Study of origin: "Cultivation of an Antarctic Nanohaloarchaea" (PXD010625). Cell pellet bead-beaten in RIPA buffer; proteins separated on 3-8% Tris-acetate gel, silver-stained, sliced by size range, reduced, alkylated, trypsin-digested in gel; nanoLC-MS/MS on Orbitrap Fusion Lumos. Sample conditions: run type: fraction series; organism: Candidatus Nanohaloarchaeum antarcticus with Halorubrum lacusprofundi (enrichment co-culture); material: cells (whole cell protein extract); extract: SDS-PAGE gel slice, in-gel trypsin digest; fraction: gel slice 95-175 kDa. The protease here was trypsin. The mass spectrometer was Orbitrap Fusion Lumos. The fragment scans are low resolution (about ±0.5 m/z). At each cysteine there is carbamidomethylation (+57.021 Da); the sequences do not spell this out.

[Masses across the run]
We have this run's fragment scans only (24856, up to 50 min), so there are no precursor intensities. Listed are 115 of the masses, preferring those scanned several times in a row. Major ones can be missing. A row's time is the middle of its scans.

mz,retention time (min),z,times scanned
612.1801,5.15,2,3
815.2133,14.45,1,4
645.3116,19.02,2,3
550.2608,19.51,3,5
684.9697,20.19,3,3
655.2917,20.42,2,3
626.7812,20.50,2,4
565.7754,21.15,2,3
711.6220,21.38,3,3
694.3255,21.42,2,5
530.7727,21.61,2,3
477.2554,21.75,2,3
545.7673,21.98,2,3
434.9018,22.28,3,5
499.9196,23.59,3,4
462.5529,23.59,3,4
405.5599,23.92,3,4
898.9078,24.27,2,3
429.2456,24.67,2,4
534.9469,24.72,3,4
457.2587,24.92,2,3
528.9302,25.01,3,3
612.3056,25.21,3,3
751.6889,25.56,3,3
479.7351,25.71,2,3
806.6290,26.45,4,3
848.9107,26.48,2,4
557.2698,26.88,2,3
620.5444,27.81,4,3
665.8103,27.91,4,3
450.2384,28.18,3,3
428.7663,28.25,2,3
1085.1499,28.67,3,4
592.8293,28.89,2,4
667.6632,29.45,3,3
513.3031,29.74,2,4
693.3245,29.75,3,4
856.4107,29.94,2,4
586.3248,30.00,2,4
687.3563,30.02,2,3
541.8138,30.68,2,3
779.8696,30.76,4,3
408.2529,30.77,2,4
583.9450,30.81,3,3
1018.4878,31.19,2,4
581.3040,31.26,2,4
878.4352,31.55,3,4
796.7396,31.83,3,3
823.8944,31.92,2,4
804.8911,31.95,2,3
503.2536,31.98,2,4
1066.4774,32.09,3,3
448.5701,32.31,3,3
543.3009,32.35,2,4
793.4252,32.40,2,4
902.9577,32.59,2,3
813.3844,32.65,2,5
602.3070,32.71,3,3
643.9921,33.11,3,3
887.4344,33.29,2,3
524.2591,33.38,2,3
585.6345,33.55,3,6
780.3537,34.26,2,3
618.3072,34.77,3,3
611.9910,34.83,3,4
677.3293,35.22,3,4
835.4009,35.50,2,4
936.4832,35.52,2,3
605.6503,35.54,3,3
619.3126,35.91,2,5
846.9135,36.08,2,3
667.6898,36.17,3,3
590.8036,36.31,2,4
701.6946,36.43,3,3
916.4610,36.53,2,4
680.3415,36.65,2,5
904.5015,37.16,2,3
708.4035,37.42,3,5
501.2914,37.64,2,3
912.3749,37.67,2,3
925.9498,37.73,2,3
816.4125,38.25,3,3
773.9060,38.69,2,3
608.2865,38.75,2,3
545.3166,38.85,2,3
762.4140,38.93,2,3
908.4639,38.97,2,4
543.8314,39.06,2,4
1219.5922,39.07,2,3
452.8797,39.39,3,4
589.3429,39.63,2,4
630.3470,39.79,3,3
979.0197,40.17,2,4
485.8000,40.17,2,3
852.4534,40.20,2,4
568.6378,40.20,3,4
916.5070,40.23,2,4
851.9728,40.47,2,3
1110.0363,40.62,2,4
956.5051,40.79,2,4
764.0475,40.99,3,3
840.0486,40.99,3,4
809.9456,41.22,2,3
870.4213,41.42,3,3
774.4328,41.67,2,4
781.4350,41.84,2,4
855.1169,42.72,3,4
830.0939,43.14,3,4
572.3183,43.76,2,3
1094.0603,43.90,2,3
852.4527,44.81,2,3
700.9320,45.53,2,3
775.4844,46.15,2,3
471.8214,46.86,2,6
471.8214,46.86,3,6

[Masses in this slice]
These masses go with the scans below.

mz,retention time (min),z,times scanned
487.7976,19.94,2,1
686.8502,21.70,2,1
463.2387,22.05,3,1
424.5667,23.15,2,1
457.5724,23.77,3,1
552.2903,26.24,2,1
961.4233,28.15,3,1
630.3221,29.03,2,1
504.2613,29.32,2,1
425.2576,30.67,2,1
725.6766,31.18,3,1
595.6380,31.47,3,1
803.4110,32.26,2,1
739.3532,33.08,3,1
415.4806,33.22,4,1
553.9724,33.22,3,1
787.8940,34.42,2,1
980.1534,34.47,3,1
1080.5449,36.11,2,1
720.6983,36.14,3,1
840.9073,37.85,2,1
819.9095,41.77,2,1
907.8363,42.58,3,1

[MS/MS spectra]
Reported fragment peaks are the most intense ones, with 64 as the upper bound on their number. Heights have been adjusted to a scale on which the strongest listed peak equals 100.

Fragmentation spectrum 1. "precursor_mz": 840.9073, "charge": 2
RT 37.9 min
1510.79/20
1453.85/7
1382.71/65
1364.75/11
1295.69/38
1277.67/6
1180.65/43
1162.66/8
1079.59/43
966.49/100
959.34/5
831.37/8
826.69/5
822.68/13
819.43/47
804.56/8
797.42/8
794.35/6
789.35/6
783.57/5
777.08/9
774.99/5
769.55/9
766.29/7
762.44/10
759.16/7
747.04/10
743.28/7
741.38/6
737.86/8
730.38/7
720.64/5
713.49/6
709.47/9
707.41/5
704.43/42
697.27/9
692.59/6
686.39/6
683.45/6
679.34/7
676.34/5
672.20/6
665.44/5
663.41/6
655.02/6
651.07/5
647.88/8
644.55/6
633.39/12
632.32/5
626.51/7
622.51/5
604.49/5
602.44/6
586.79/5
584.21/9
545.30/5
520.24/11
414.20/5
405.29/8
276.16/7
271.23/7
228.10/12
Possible sequences:
  GLGASDTLFDALDETR, confident, 99%
Peaks accounted for: 228.10 is b3, 271.23 is a4, 276.16 is y2, 405.29 is y3, 520.24 is y4, 584.21 is b7-H2O, 602.44 is b7, 633.39 is y5, 686.39 is y6-H2O, 697.27 is b8-H2O, 704.43 is y6, 747.04 is y14-H2O 2+, 819.43 is y7, 966.49 is y8, 1079.59 is y9, 1162.66 is y10-H2O, 1180.65 is y10, 1277.67 is y11-H2O, 1295.69 is y11, 1364.75 is y12-H2O, 1382.71 is y12, 1453.85 is y13, 1510.79 is y14

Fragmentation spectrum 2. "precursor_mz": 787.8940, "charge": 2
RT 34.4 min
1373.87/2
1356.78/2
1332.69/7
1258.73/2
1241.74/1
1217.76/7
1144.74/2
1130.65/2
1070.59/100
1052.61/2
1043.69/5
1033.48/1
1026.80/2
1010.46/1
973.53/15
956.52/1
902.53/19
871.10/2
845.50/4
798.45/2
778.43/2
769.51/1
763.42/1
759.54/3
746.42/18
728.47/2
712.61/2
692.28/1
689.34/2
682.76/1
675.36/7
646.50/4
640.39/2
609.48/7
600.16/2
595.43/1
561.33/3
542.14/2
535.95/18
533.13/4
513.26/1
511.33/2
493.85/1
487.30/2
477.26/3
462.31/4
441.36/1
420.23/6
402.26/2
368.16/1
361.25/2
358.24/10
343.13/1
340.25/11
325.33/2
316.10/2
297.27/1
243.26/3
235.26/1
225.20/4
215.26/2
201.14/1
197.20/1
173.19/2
Possible sequences:
  ELDFPAGVANVTEGR, confident, 99%
Peaks accounted for: 225.20 is b2-H2O, 243.26 is b2, 340.25 is b3-H2O, 358.24 is b3, 361.25 is y3, 462.31 is y4, 477.26 is a4, 535.95 is y11 2+, 561.33 is y5, 609.48 is y12 2+, 675.36 is y6, 728.47 is y7-H2O, 746.42 is y7, 845.50 is y8, 902.53 is y9, 973.53 is y10, 1052.61 is y11-H2O, 1070.59 is y11, 1217.76 is y12, 1332.69 is y13

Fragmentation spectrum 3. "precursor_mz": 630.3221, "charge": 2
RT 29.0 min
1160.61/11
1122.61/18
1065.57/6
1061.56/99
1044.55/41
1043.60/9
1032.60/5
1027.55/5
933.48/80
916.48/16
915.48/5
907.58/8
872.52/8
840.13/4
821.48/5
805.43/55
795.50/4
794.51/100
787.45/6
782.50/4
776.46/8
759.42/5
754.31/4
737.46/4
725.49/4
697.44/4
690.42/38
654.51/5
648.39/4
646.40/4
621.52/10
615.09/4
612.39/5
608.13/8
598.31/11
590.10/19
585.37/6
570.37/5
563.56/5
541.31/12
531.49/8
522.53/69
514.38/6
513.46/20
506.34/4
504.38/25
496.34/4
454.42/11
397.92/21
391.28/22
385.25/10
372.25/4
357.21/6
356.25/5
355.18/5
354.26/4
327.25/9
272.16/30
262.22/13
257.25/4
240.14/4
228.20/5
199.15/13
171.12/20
Possible sequences:
  VVQQDWIESR, confident, 99%
Peaks accounted for: 171.12 is a2, 199.15 is b2, 262.22 is y2, 327.25 is b3, 391.28 is y3, 504.38 is y4, 522.53 is y8-H2O 2+, 531.49 is y8 2+, 570.37 is b5, 621.52 is precursor-H2O 2+, 690.42 is y5, 787.45 is y6-H2O, 805.43 is y6, 915.48 is y7-H2O, 916.48 is y7-NH3, 933.48 is y7, 1043.60 is y8-H2O, 1044.55 is y8-NH3, 1061.56 is y8, 1160.61 is y9

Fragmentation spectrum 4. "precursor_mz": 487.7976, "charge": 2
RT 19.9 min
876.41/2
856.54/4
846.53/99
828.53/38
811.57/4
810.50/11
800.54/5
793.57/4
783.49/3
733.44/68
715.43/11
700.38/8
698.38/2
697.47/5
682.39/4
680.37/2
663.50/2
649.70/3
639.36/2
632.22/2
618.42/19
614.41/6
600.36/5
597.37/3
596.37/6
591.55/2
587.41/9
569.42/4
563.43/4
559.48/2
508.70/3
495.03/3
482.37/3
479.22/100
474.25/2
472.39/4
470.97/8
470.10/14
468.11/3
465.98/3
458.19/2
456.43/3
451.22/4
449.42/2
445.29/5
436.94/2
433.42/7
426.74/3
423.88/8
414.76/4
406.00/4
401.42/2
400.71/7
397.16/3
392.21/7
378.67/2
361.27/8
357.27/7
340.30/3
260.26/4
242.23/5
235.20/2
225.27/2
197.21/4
Possible sequences:
  KLDKETLK, confident, 99%
Peaks accounted for: 225.27 is b2-NH3, 260.26 is y2, 340.30 is b3-NH3, 357.27 is b3, 361.27 is y3, 423.88 is y7 2+, 472.39 is y4-H2O, 479.22 is precursor-H2O 2+, 596.37 is b5-H2O, 614.41 is b5, 618.42 is y5, 697.47 is b6-H2O, 715.43 is b6, 733.44 is y6, 800.54 is a7, 810.50 is b7-H2O, 828.53 is b7, 846.53 is y7

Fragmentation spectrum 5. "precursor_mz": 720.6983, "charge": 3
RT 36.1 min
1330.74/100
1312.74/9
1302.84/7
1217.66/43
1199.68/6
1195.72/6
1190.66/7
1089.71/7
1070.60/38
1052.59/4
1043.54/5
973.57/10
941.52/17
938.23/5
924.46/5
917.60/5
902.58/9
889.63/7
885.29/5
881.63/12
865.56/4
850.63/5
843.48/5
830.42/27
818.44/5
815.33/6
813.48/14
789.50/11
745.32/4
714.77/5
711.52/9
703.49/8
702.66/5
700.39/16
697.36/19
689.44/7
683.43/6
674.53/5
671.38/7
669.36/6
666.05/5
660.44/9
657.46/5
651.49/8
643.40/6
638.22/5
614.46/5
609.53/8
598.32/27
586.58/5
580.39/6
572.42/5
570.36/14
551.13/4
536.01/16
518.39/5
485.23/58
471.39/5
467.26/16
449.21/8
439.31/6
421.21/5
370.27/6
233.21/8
Possible sequences:
  KVASADQLQEFIPAGGSDIVD, confident, 99%
Peaks accounted for: 233.21 is y2, 439.31 is b5-H2O, 471.39 is b9 2+, 536.01 is b10 2+, 572.42 is b6, 609.53 is b11 2+, 666.05 is b12 2+, 683.43 is b7-NH3, 700.39 is b7, 813.48 is b8, 830.42 is y9, 850.63 is b17 2+, 941.52 is b9, 1052.59 is b10-H2O, 1070.60 is b10, 1199.68 is b11-H2O, 1217.66 is b11, 1312.74 is b12-H2O, 1330.74 is b12

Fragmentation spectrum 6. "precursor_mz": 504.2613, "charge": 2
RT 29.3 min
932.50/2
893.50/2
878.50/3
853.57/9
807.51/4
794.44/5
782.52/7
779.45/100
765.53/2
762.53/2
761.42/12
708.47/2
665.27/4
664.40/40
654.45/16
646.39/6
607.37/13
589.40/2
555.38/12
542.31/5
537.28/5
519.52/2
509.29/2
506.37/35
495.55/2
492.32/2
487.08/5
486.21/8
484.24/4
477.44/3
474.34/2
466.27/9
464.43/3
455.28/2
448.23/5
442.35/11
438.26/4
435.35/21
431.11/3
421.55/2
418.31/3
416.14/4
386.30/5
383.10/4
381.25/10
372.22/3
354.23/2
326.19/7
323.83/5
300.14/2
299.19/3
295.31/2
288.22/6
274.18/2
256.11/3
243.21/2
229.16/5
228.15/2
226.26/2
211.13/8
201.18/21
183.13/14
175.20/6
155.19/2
Possible sequences:
  EVDGTAFIR, confident, 99%
Peaks accounted for: 175.20 is y1, 201.18 is a2, 211.13 is b2-H2O, 229.16 is b2, 288.22 is y2, 326.19 is b3-H2O, 381.25 is y7-H2O 2+, 383.10 is b4-H2O, 418.31 is y3-NH3, 435.35 is y3, 484.24 is b5-H2O, 506.37 is y4, 555.38 is b6-H2O, 589.40 is y5-H2O, 607.37 is y5, 646.39 is y6-H2O, 664.40 is y6, 665.27 is y6 M+1, 761.42 is y7-H2O, 762.53 is y7-H2O M+1, 779.45 is y7, 878.50 is y8

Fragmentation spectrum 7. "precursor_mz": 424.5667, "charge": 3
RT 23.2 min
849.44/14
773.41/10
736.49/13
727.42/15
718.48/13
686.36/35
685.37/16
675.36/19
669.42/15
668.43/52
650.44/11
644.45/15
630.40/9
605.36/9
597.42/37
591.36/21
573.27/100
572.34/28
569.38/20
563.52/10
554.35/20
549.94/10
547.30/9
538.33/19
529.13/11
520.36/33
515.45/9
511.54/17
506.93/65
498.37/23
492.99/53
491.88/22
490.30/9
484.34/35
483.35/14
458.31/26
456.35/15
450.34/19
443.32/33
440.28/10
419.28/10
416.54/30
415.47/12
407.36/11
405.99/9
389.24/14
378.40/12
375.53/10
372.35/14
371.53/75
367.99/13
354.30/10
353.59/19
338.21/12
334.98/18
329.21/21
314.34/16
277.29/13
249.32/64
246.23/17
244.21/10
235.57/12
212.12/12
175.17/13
Possible sequences:
  ARQQLHDYIK, fairly confident, 85%
  other, doubtful, 15%
Peaks accounted for: 338.21 is y5 2+ or b3-H2O, 367.99 is b6 2+, 484.34 is b4, 506.93 is b8 2+, 538.33 is y4, 563.52 is b9 2+, 597.42 is b5, 675.36 is y5, 849.44 is b7

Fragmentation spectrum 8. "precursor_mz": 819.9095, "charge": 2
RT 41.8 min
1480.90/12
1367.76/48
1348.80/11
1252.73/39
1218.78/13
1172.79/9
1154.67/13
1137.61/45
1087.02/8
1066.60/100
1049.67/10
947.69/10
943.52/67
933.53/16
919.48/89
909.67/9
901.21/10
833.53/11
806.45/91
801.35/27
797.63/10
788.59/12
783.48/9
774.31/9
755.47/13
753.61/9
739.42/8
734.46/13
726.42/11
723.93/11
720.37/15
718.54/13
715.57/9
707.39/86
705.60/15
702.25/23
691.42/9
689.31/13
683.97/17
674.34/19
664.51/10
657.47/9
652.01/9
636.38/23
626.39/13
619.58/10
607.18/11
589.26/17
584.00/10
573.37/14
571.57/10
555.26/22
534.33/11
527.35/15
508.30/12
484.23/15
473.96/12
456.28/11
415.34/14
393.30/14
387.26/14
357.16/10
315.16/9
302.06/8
Possible sequences:
  SALDDAFLVAQDAFR, confident, 99%
Peaks accounted for: 387.26 is b4, 393.30 is y3, 484.23 is b5-H2O, 508.30 is y4, 555.26 is b6-H2O, 573.37 is b6, 636.38 is y5, 707.39 is y6, 720.37 is b7, 806.45 is y7, 833.53 is b8, 919.48 is y8, 1066.60 is y9, 1137.61 is y10, 1252.73 is y11, 1367.76 is y12, 1480.90 is y13

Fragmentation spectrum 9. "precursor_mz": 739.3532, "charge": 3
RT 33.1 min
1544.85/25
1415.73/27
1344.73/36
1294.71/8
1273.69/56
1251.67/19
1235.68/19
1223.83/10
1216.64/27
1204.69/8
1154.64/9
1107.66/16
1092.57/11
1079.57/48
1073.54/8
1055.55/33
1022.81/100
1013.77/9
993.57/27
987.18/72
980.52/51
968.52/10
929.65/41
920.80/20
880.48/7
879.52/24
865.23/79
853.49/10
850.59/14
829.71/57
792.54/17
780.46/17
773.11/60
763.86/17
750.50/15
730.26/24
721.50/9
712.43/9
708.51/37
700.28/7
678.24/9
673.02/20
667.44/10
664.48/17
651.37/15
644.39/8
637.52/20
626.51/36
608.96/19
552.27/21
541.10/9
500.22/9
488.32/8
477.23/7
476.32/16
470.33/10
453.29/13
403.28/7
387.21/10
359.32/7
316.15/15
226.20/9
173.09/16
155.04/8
Possible sequences:
  ATADEAIEAAGHVDDVVVYDR, confident, 99%
Peaks accounted for: 155.04 is b2-H2O, 173.09 is b2, 226.20 is b3-H2O, 359.32 is b4, 453.29 is y3, 488.32 is b5, 552.27 is y4, 608.96 is y10 2+, 637.52 is y11 2+, 644.39 is a7, 651.37 is y5, 667.44 is b14-H2O 2+, 673.02 is y12 2+, 708.51 is y13 2+, 750.50 is y6, 763.86 is y14-H2O 2+, 773.11 is y14 2+, 829.71 is y15 2+, 865.23 is y16 2+, 929.65 is y17 2+, 980.52 is y8, 987.18 is y18 2+, 1022.81 is y19 2+, 1079.57 is y9, 1216.64 is y10, 1273.69 is y11, 1344.73 is y12, 1415.73 is y13, 1544.85 is y14

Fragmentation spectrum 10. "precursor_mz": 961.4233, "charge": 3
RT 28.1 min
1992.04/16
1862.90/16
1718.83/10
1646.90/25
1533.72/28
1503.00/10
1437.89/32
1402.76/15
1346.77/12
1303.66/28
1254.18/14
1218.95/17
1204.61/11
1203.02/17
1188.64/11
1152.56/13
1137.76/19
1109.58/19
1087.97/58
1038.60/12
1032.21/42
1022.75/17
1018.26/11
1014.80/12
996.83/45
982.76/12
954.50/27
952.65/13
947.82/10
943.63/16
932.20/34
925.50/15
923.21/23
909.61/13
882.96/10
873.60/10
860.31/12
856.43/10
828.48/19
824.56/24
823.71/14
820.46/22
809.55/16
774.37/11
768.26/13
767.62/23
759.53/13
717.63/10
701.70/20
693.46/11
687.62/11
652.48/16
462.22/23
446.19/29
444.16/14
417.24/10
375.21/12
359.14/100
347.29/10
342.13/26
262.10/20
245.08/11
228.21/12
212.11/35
Possible sequences:
  VSSAGQTEGHPHDVMITDEAPNYSPNE, confident, 99%
Peaks accounted for: 245.08 is y2-NH3, 262.10 is y2, 342.13 is y3-NH3, 359.14 is y3, 446.19 is y4, 652.48 is b13 2+, 701.70 is b14 2+, 767.62 is b15 2+, 820.46 is y7, 932.20 is b18 2+, 954.50 is b10, 996.83 is b19 2+, 1032.21 is b20 2+, 1137.76 is b22 2+, 1188.64 is b12, 1218.95 is b23 2+, 1303.66 is b13, 1402.76 is b14, 1533.72 is b15, 1646.90 is b16, 1862.90 is b18, 1992.04 is b19

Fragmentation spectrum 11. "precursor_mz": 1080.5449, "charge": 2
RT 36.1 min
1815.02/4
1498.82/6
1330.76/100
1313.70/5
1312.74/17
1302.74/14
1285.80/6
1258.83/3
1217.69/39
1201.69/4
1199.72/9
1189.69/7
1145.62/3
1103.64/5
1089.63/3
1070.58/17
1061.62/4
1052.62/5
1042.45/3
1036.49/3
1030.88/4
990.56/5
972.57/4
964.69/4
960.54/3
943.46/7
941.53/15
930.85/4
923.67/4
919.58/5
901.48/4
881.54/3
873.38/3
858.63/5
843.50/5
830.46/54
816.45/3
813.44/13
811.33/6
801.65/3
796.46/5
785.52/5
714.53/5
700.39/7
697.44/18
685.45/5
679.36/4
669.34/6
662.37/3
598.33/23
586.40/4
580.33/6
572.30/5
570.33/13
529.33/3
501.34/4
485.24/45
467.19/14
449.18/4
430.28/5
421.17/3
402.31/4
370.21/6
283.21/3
The same neutral mass as scan 5, in a different charge state and at about the same time. Recurring here: scan 5's b6, b7, b8, b9, b10, b11, b12 and y9.
Possible sequences:
  KVASADQLQEFIPAGGSDIVD, confident, 99%
Peaks accounted for: 572.30 is b6, 662.37 is y7, 700.39 is b7, 785.52 is a8, 796.46 is b8-NH3, 813.44 is b8, 830.46 is y9, 923.67 is b9-H2O, 941.53 is b9, 943.46 is y10, 1052.62 is b10-H2O, 1070.58 is b10, 1189.69 is a11, 1199.72 is b11-H2O, 1201.69 is y12-H2O, 1217.69 is b11, 1302.74 is a12, 1312.74 is b12-H2O, 1330.76 is b12, 1498.82 is b14, 1815.02 is b18

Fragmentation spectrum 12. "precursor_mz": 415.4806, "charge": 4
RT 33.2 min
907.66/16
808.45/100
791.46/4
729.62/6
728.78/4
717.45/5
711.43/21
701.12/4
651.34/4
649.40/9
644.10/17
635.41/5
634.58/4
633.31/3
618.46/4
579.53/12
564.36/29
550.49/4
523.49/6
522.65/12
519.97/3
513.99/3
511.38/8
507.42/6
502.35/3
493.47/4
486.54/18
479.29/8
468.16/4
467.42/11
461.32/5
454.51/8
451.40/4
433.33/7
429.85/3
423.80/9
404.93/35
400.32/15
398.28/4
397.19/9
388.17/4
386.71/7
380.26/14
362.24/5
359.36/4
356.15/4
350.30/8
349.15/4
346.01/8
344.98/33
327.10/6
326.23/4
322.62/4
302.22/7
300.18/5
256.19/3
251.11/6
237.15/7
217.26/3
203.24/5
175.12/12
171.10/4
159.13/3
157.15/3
Possible sequences:
  TTGLELHVPFGGFKR, confident, 99%
Peaks accounted for: 157.15 is y1-H2O, 175.12 is y1, 203.24 is b2, 404.93 is y7 2+, 467.42 is y12 3+, 486.54 is y13 3+, 502.35 is b5, 507.42 is y4, 522.65 is y9 2+, 564.36 is y5, 579.53 is y10 2+, 644.10 is y11 2+, 711.43 is y6, 808.45 is y7, 907.66 is y8

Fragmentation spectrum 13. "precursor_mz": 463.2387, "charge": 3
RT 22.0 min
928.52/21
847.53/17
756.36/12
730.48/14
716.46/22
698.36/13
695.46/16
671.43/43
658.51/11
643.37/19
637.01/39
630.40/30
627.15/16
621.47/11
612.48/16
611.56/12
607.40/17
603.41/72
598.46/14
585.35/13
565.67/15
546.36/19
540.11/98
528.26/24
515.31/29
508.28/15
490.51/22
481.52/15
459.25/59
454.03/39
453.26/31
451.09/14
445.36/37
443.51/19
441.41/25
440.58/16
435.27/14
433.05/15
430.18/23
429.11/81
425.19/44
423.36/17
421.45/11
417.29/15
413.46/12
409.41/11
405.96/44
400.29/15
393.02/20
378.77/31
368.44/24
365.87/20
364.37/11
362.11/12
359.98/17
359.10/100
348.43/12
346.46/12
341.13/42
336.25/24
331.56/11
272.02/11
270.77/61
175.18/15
Possible sequences:
  RHVM[Oxidation]MIGSPGTGK at M+1, fairly confident, 90%
  RH[Oxidation]VMMIGSPGTGK at M+1, doubtful, 5%
The fragments leave the site open.
Peaks accounted for under the best match: 270.77 is b4 2+, 336.25 is b5 2+, 359.10 is y8 2+, 362.11 is y4, 393.02 is b6 2+, 421.45 is b7 2+, 459.25 is y5, 540.11 is b4, 546.36 is y6, 603.41 is y7, 671.43 is b5, 716.46 is y8, 847.53 is y9, 928.52 is b8

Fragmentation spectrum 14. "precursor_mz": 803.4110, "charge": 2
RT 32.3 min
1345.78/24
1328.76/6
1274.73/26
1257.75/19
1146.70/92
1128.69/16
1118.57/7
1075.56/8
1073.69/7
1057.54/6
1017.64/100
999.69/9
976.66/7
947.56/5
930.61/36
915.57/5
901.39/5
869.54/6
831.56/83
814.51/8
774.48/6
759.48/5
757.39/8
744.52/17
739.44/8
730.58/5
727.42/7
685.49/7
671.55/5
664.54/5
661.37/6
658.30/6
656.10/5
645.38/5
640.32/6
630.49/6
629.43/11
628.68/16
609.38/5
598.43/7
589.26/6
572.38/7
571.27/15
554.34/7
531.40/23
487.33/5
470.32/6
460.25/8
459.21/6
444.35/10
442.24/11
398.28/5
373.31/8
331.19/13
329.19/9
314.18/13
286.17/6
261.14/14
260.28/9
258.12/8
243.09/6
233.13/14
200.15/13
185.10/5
Possible sequences:
  EMAQESVSNVSAIIK, confident, 99%
Peaks accounted for: 233.13 is a2, 243.09 is b2-H2O, 260.28 is y2, 261.14 is b2, 314.18 is b3-H2O, 373.31 is y3, 442.24 is b4-H2O, 444.35 is y4, 460.25 is b4, 531.40 is y5, 571.27 is b5-H2O, 589.26 is b5, 630.49 is y6, 658.30 is b6-H2O, 727.42 is y7-NH3, 744.52 is y7, 757.39 is b7-H2O, 814.51 is y8-NH3, 831.56 is y8, 930.61 is y9, 999.69 is y10-H2O, 1017.64 is y10, 1057.54 is b10-H2O, 1075.56 is b10, 1128.69 is y11-H2O, 1146.70 is y11, 1257.75 is y12-NH3, 1274.73 is y12, 1345.78 is y13

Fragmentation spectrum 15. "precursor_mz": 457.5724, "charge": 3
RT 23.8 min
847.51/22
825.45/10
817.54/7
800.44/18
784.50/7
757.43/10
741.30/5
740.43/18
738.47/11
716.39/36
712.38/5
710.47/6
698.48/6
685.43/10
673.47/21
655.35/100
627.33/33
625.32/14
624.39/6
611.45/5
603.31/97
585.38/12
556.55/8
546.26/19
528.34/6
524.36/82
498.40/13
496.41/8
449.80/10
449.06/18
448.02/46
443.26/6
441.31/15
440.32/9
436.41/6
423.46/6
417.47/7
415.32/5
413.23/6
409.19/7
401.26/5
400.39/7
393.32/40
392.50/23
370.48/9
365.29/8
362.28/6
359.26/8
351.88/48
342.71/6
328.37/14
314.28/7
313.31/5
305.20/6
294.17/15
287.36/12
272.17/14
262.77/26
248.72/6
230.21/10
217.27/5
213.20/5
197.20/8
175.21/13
Possible sequences:
  RHVMMIGSPGTGK, confident, 99%
Peaks accounted for: 197.20 is b3 2+, 230.21 is y5 2+, 262.77 is b4 2+, 294.17 is b2, 305.20 is y3, 328.37 is b5 2+, 362.28 is y4, 365.29 is a3, 393.32 is b3, 413.23 is b7 2+, 441.31 is y5-H2O, 448.02 is b8-H2O 2+, 496.41 is b9-H2O 2+, 524.36 is b4, 528.34 is y6-H2O, 546.26 is y6, 603.31 is y7, 627.33 is a5, 655.35 is b5, 716.39 is y8, 825.45 is b7, 847.51 is y9

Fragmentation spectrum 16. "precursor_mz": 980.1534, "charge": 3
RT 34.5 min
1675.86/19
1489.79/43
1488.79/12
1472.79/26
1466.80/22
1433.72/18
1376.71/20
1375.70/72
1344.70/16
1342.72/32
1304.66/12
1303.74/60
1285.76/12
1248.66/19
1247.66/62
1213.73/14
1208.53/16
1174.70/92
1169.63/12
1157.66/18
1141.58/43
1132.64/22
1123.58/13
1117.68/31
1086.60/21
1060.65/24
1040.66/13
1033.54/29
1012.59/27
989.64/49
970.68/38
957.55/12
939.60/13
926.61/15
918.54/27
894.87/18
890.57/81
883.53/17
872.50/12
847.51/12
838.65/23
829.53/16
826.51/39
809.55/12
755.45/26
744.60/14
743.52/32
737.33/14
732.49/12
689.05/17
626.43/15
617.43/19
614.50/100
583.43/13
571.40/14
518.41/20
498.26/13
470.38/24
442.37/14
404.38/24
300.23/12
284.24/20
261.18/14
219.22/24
Possible sequences:
  FALPSKGQQEAGEEYEGGAVFEPITGVK, confident, 99%
Peaks accounted for: 219.22 is b2, 404.38 is y4, 498.26 is b5-H2O, 614.50 is y6, 626.43 is b6-H2O, 737.33 is b14 2+, 743.52 is y7, 744.60 is y7 M+1, 809.55 is b15-H2O 2+, 829.53 is b8, 872.50 is y8-H2O, 890.57 is y8, 939.60 is b9-H2O, 957.55 is b9, 989.64 is y9, 1060.65 is y10, 1086.60 is b10, 1117.68 is y11, 1157.66 is b11, 1174.70 is y12, 1285.76 is y13-H2O, 1303.74 is y13, 1304.66 is y13 M+1, 1466.80 is y14, 1472.79 is b14

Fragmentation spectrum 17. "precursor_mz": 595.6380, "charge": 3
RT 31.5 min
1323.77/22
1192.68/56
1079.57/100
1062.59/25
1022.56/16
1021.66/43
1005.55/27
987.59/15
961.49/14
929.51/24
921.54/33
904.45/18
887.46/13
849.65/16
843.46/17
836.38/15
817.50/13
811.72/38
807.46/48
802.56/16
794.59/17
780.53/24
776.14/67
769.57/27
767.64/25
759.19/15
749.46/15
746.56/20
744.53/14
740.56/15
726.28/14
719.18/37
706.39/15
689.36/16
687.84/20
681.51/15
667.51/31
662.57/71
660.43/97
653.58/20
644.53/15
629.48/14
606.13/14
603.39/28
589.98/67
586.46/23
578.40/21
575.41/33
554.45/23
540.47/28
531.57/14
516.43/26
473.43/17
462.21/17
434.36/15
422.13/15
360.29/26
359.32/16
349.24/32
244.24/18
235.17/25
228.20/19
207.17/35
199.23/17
Possible sequences:
  YANLMLGTNFGSGSKPK, confident, 99%
Peaks accounted for: 207.17 is a2, 235.17 is b2, 244.24 is y2, 349.24 is b3, 462.21 is b4, 516.43 is y5, 540.47 is y11 2+, 554.45 is b10-H2O 2+, 575.41 is b5-H2O, 589.98 is precursor-H2O 3+, 603.39 is y6, 653.58 is y13-H2O 2+, 660.43 is y7, 662.57 is y13 2+, 689.36 is b6-NH3, 706.39 is b6, 719.18 is y14 2+, 776.14 is y15 2+, 802.56 is y16-H2O 2+, 807.46 is y8, 811.72 is y16 2+, 921.54 is y9, 1005.55 is y10-NH3, 1062.59 is y11-NH3, 1079.57 is y11, 1192.68 is y12, 1323.77 is y13

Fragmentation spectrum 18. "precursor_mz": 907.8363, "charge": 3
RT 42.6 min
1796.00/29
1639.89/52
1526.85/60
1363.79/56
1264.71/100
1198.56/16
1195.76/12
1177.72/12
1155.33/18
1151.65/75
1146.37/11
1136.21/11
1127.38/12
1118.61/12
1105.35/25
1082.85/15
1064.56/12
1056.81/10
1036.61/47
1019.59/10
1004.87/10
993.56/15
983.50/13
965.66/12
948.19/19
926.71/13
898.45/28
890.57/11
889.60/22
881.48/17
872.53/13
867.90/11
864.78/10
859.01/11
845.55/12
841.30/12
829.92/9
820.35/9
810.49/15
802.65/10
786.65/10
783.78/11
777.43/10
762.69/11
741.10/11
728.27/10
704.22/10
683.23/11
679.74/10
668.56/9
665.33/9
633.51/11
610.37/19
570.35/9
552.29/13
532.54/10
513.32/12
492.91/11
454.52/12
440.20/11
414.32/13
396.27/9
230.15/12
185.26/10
Possible sequences:
  LATQVGSGLVGVLYVLDEPSIGLHQR, confident, 99%
Peaks accounted for: 185.26 is b2, 396.27 is b4-H2O, 414.32 is b4, 440.20 is y3, 454.52 is y8 2+, 513.32 is b5, 552.29 is b6-H2O, 570.35 is b6, 610.37 is y5, 810.49 is y7, 820.35 is y14 2+, 889.60 is y8-H2O or y16-H2O 2+, 898.45 is y16 2+, 926.71 is b10, 948.19 is y17 2+, 965.66 is b11-H2O, 983.50 is b11, 1004.87 is y18 2+, 1019.59 is y9-NH3, 1036.61 is y9, 1056.81 is b21 2+, 1064.56 is b12-H2O, 1105.35 is y21 2+, 1151.65 is y10, 1177.72 is b13-H2O, 1195.76 is b13, 1264.71 is y11, 1363.79 is y12, 1526.85 is y13, 1639.89 is y14, 1796.00 is y16

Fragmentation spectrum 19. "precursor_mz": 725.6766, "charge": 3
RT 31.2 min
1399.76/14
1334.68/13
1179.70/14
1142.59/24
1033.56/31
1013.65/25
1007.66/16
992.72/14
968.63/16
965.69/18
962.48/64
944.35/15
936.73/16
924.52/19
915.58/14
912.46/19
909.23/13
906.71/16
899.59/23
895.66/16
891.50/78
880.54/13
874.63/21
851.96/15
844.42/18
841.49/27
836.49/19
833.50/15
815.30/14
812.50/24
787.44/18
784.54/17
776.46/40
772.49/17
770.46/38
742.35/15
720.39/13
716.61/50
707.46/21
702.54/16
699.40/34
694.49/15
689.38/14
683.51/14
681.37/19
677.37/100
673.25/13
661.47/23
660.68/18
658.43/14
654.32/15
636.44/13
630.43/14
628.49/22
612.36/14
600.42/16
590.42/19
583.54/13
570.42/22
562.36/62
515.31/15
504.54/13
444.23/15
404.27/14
Possible sequences:
  LGVESAAAAAGDEAADVDGTATGR, confident, 99%
Peaks accounted for: 404.27 is y4, 562.36 is y6, 600.42 is a7, 628.49 is b7, 677.37 is y7, 681.37 is b8-H2O, 699.40 is b8, 770.46 is b9, 776.46 is y8, 841.49 is b10, 891.50 is y9, 962.48 is y10, 1013.65 is b12, 1033.56 is y11, 1142.59 is b13, 1334.68 is y14, 1399.76 is b16

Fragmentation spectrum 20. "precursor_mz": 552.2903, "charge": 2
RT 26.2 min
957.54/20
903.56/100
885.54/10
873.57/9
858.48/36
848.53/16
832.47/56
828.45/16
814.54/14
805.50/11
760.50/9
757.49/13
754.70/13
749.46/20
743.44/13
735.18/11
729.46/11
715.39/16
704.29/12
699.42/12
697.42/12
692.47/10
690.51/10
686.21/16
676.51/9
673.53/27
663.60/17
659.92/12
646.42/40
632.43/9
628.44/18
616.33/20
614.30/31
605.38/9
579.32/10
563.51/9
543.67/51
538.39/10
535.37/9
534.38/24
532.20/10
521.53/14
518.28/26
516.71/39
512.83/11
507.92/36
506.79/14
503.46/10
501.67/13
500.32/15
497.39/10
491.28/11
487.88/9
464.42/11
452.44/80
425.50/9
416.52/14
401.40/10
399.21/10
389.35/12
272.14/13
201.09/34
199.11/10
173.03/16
Possible sequences:
  AEAWKELEK, confident, 99%
Peaks accounted for: 173.03 is a2, 201.09 is b2, 272.14 is b3, 389.35 is y3, 452.44 is y7 2+, 500.32 is y4-H2O, 507.92 is y8-H2O 2+, 516.71 is y8 2+, 518.28 is y4, 543.67 is precursor-H2O 2+, 628.44 is y5-H2O, 646.42 is y5, 697.42 is b6-H2O, 715.39 is b6, 828.45 is b7, 832.47 is y6, 885.54 is y7-H2O, 903.56 is y7, 957.54 is b8

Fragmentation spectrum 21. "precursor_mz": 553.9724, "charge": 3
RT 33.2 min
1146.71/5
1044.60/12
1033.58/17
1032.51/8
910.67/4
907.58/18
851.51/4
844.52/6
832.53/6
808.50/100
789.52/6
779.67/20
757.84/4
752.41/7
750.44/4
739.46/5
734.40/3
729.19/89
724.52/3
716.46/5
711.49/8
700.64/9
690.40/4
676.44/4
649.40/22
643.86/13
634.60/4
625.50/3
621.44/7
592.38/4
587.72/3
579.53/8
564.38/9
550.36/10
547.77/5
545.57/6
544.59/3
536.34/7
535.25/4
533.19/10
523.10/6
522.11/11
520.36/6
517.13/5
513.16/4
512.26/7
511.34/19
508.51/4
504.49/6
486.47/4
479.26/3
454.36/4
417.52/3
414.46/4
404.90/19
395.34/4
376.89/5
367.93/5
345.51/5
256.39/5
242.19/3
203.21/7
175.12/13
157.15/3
Possible sequences:
  TTGLELHVPFGGFKR at M+1, confident, 99%
Peaks accounted for: 157.15 is y1-H2O, 175.12 is y1 or a2, 203.21 is b2, 242.19 is b3-H2O, 376.89 is b7 2+, 404.90 is y7 2+, 454.36 is y8 2+, 564.38 is y5, 579.53 is y10 2+, 643.86 is y11 2+, 700.64 is y12 2+, 711.49 is y6, 729.19 is y13 2+, 752.41 is b7, 779.67 is y14 2+, 808.50 is y7, 851.51 is b8, 907.58 is y8, 1044.60 is y9

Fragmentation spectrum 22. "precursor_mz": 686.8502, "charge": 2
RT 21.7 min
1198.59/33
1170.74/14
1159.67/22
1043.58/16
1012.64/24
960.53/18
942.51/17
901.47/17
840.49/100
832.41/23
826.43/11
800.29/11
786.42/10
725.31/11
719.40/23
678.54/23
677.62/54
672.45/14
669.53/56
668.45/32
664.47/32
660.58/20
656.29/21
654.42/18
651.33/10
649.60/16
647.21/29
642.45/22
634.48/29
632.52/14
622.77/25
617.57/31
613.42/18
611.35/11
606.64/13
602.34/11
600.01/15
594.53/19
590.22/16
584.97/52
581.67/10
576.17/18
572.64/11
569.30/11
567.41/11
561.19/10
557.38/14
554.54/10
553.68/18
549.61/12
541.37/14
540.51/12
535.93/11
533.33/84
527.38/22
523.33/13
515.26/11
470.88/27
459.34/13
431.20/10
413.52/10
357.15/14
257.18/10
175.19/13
Possible sequences:
  GRAQQIADTAGER, confident, 99%
Peaks accounted for: 175.19 is y1, 257.18 is a3, 523.33 is b5-H2O, 533.33 is y5, 541.37 is b5, 600.01 is b12 2+, 654.42 is b6, 677.62 is precursor-H2O 2+, 719.40 is y7, 725.31 is b7, 832.41 is y8, 840.49 is b8, 942.51 is y9-H2O, 960.53 is y9, 1012.64 is b10, 1159.67 is y11, 1198.59 is b12

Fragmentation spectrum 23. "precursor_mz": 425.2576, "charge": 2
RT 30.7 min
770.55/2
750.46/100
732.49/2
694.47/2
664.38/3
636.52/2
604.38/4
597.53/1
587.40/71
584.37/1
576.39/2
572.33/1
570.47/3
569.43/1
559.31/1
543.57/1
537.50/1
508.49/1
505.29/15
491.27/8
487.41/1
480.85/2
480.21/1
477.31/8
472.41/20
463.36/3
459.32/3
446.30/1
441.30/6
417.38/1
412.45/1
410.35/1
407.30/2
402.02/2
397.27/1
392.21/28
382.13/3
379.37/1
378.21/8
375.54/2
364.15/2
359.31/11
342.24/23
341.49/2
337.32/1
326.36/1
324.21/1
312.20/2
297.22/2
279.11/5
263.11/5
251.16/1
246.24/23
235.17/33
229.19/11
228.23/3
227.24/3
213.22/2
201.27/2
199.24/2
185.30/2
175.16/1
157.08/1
Possible sequences:
  VYDLIVK, confident, 99%
Peaks accounted for: 228.23 is y2-H2O, 229.19 is y2-NH3, 235.17 is a2, 246.24 is y2, 263.11 is b2, 342.24 is y3-NH3, 359.31 is y3, 378.21 is b3, 379.37 is b3 M+1, 463.36 is a4, 472.41 is y4, 491.27 is b4, 570.47 is y5-NH3, 576.39 is a5, 587.40 is y5, 604.38 is b5, 750.46 is y6

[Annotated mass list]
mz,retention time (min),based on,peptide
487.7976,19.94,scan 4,KLDKETLK
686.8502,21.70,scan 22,GRAQQIADTAGER
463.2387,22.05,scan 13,RHVM[Oxidation]MIGSPGTGK at M+1 (site uncertain)
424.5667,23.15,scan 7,ARQQLHDYIK
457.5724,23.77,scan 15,RHVMMIGSPGTGK
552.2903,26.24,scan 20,AEAWKELEK
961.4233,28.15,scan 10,VSSAGQTEGHPHDVMITDEAPNYSPNE
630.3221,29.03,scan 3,VVQQDWIESR
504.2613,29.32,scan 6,EVDGTAFIR
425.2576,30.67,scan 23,VYDLIVK
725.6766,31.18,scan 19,LGVESAAAAAGDEAADVDGTATGR
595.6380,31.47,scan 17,YANLMLGTNFGSGSKPK
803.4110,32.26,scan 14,EMAQESVSNVSAIIK
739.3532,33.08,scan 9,ATADEAIEAAGHVDDVVVYDR
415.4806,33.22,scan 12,TTGLELHVPFGGFKR
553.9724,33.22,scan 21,TTGLELHVPFGGFKR at M+1
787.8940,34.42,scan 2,ELDFPAGVANVTEGR
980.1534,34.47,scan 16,FALPSKGQQEAGEEYEGGAVFEPITGVK
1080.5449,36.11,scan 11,KVASADQLQEFIPAGGSDIVD
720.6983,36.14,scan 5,KVASADQLQEFIPAGGSDIVD
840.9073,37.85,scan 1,GLGASDTLFDALDETR
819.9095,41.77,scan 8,SALDDAFLVAQDAFR
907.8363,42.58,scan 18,LATQVGSGLVGVLYVLDEPSIGLHQR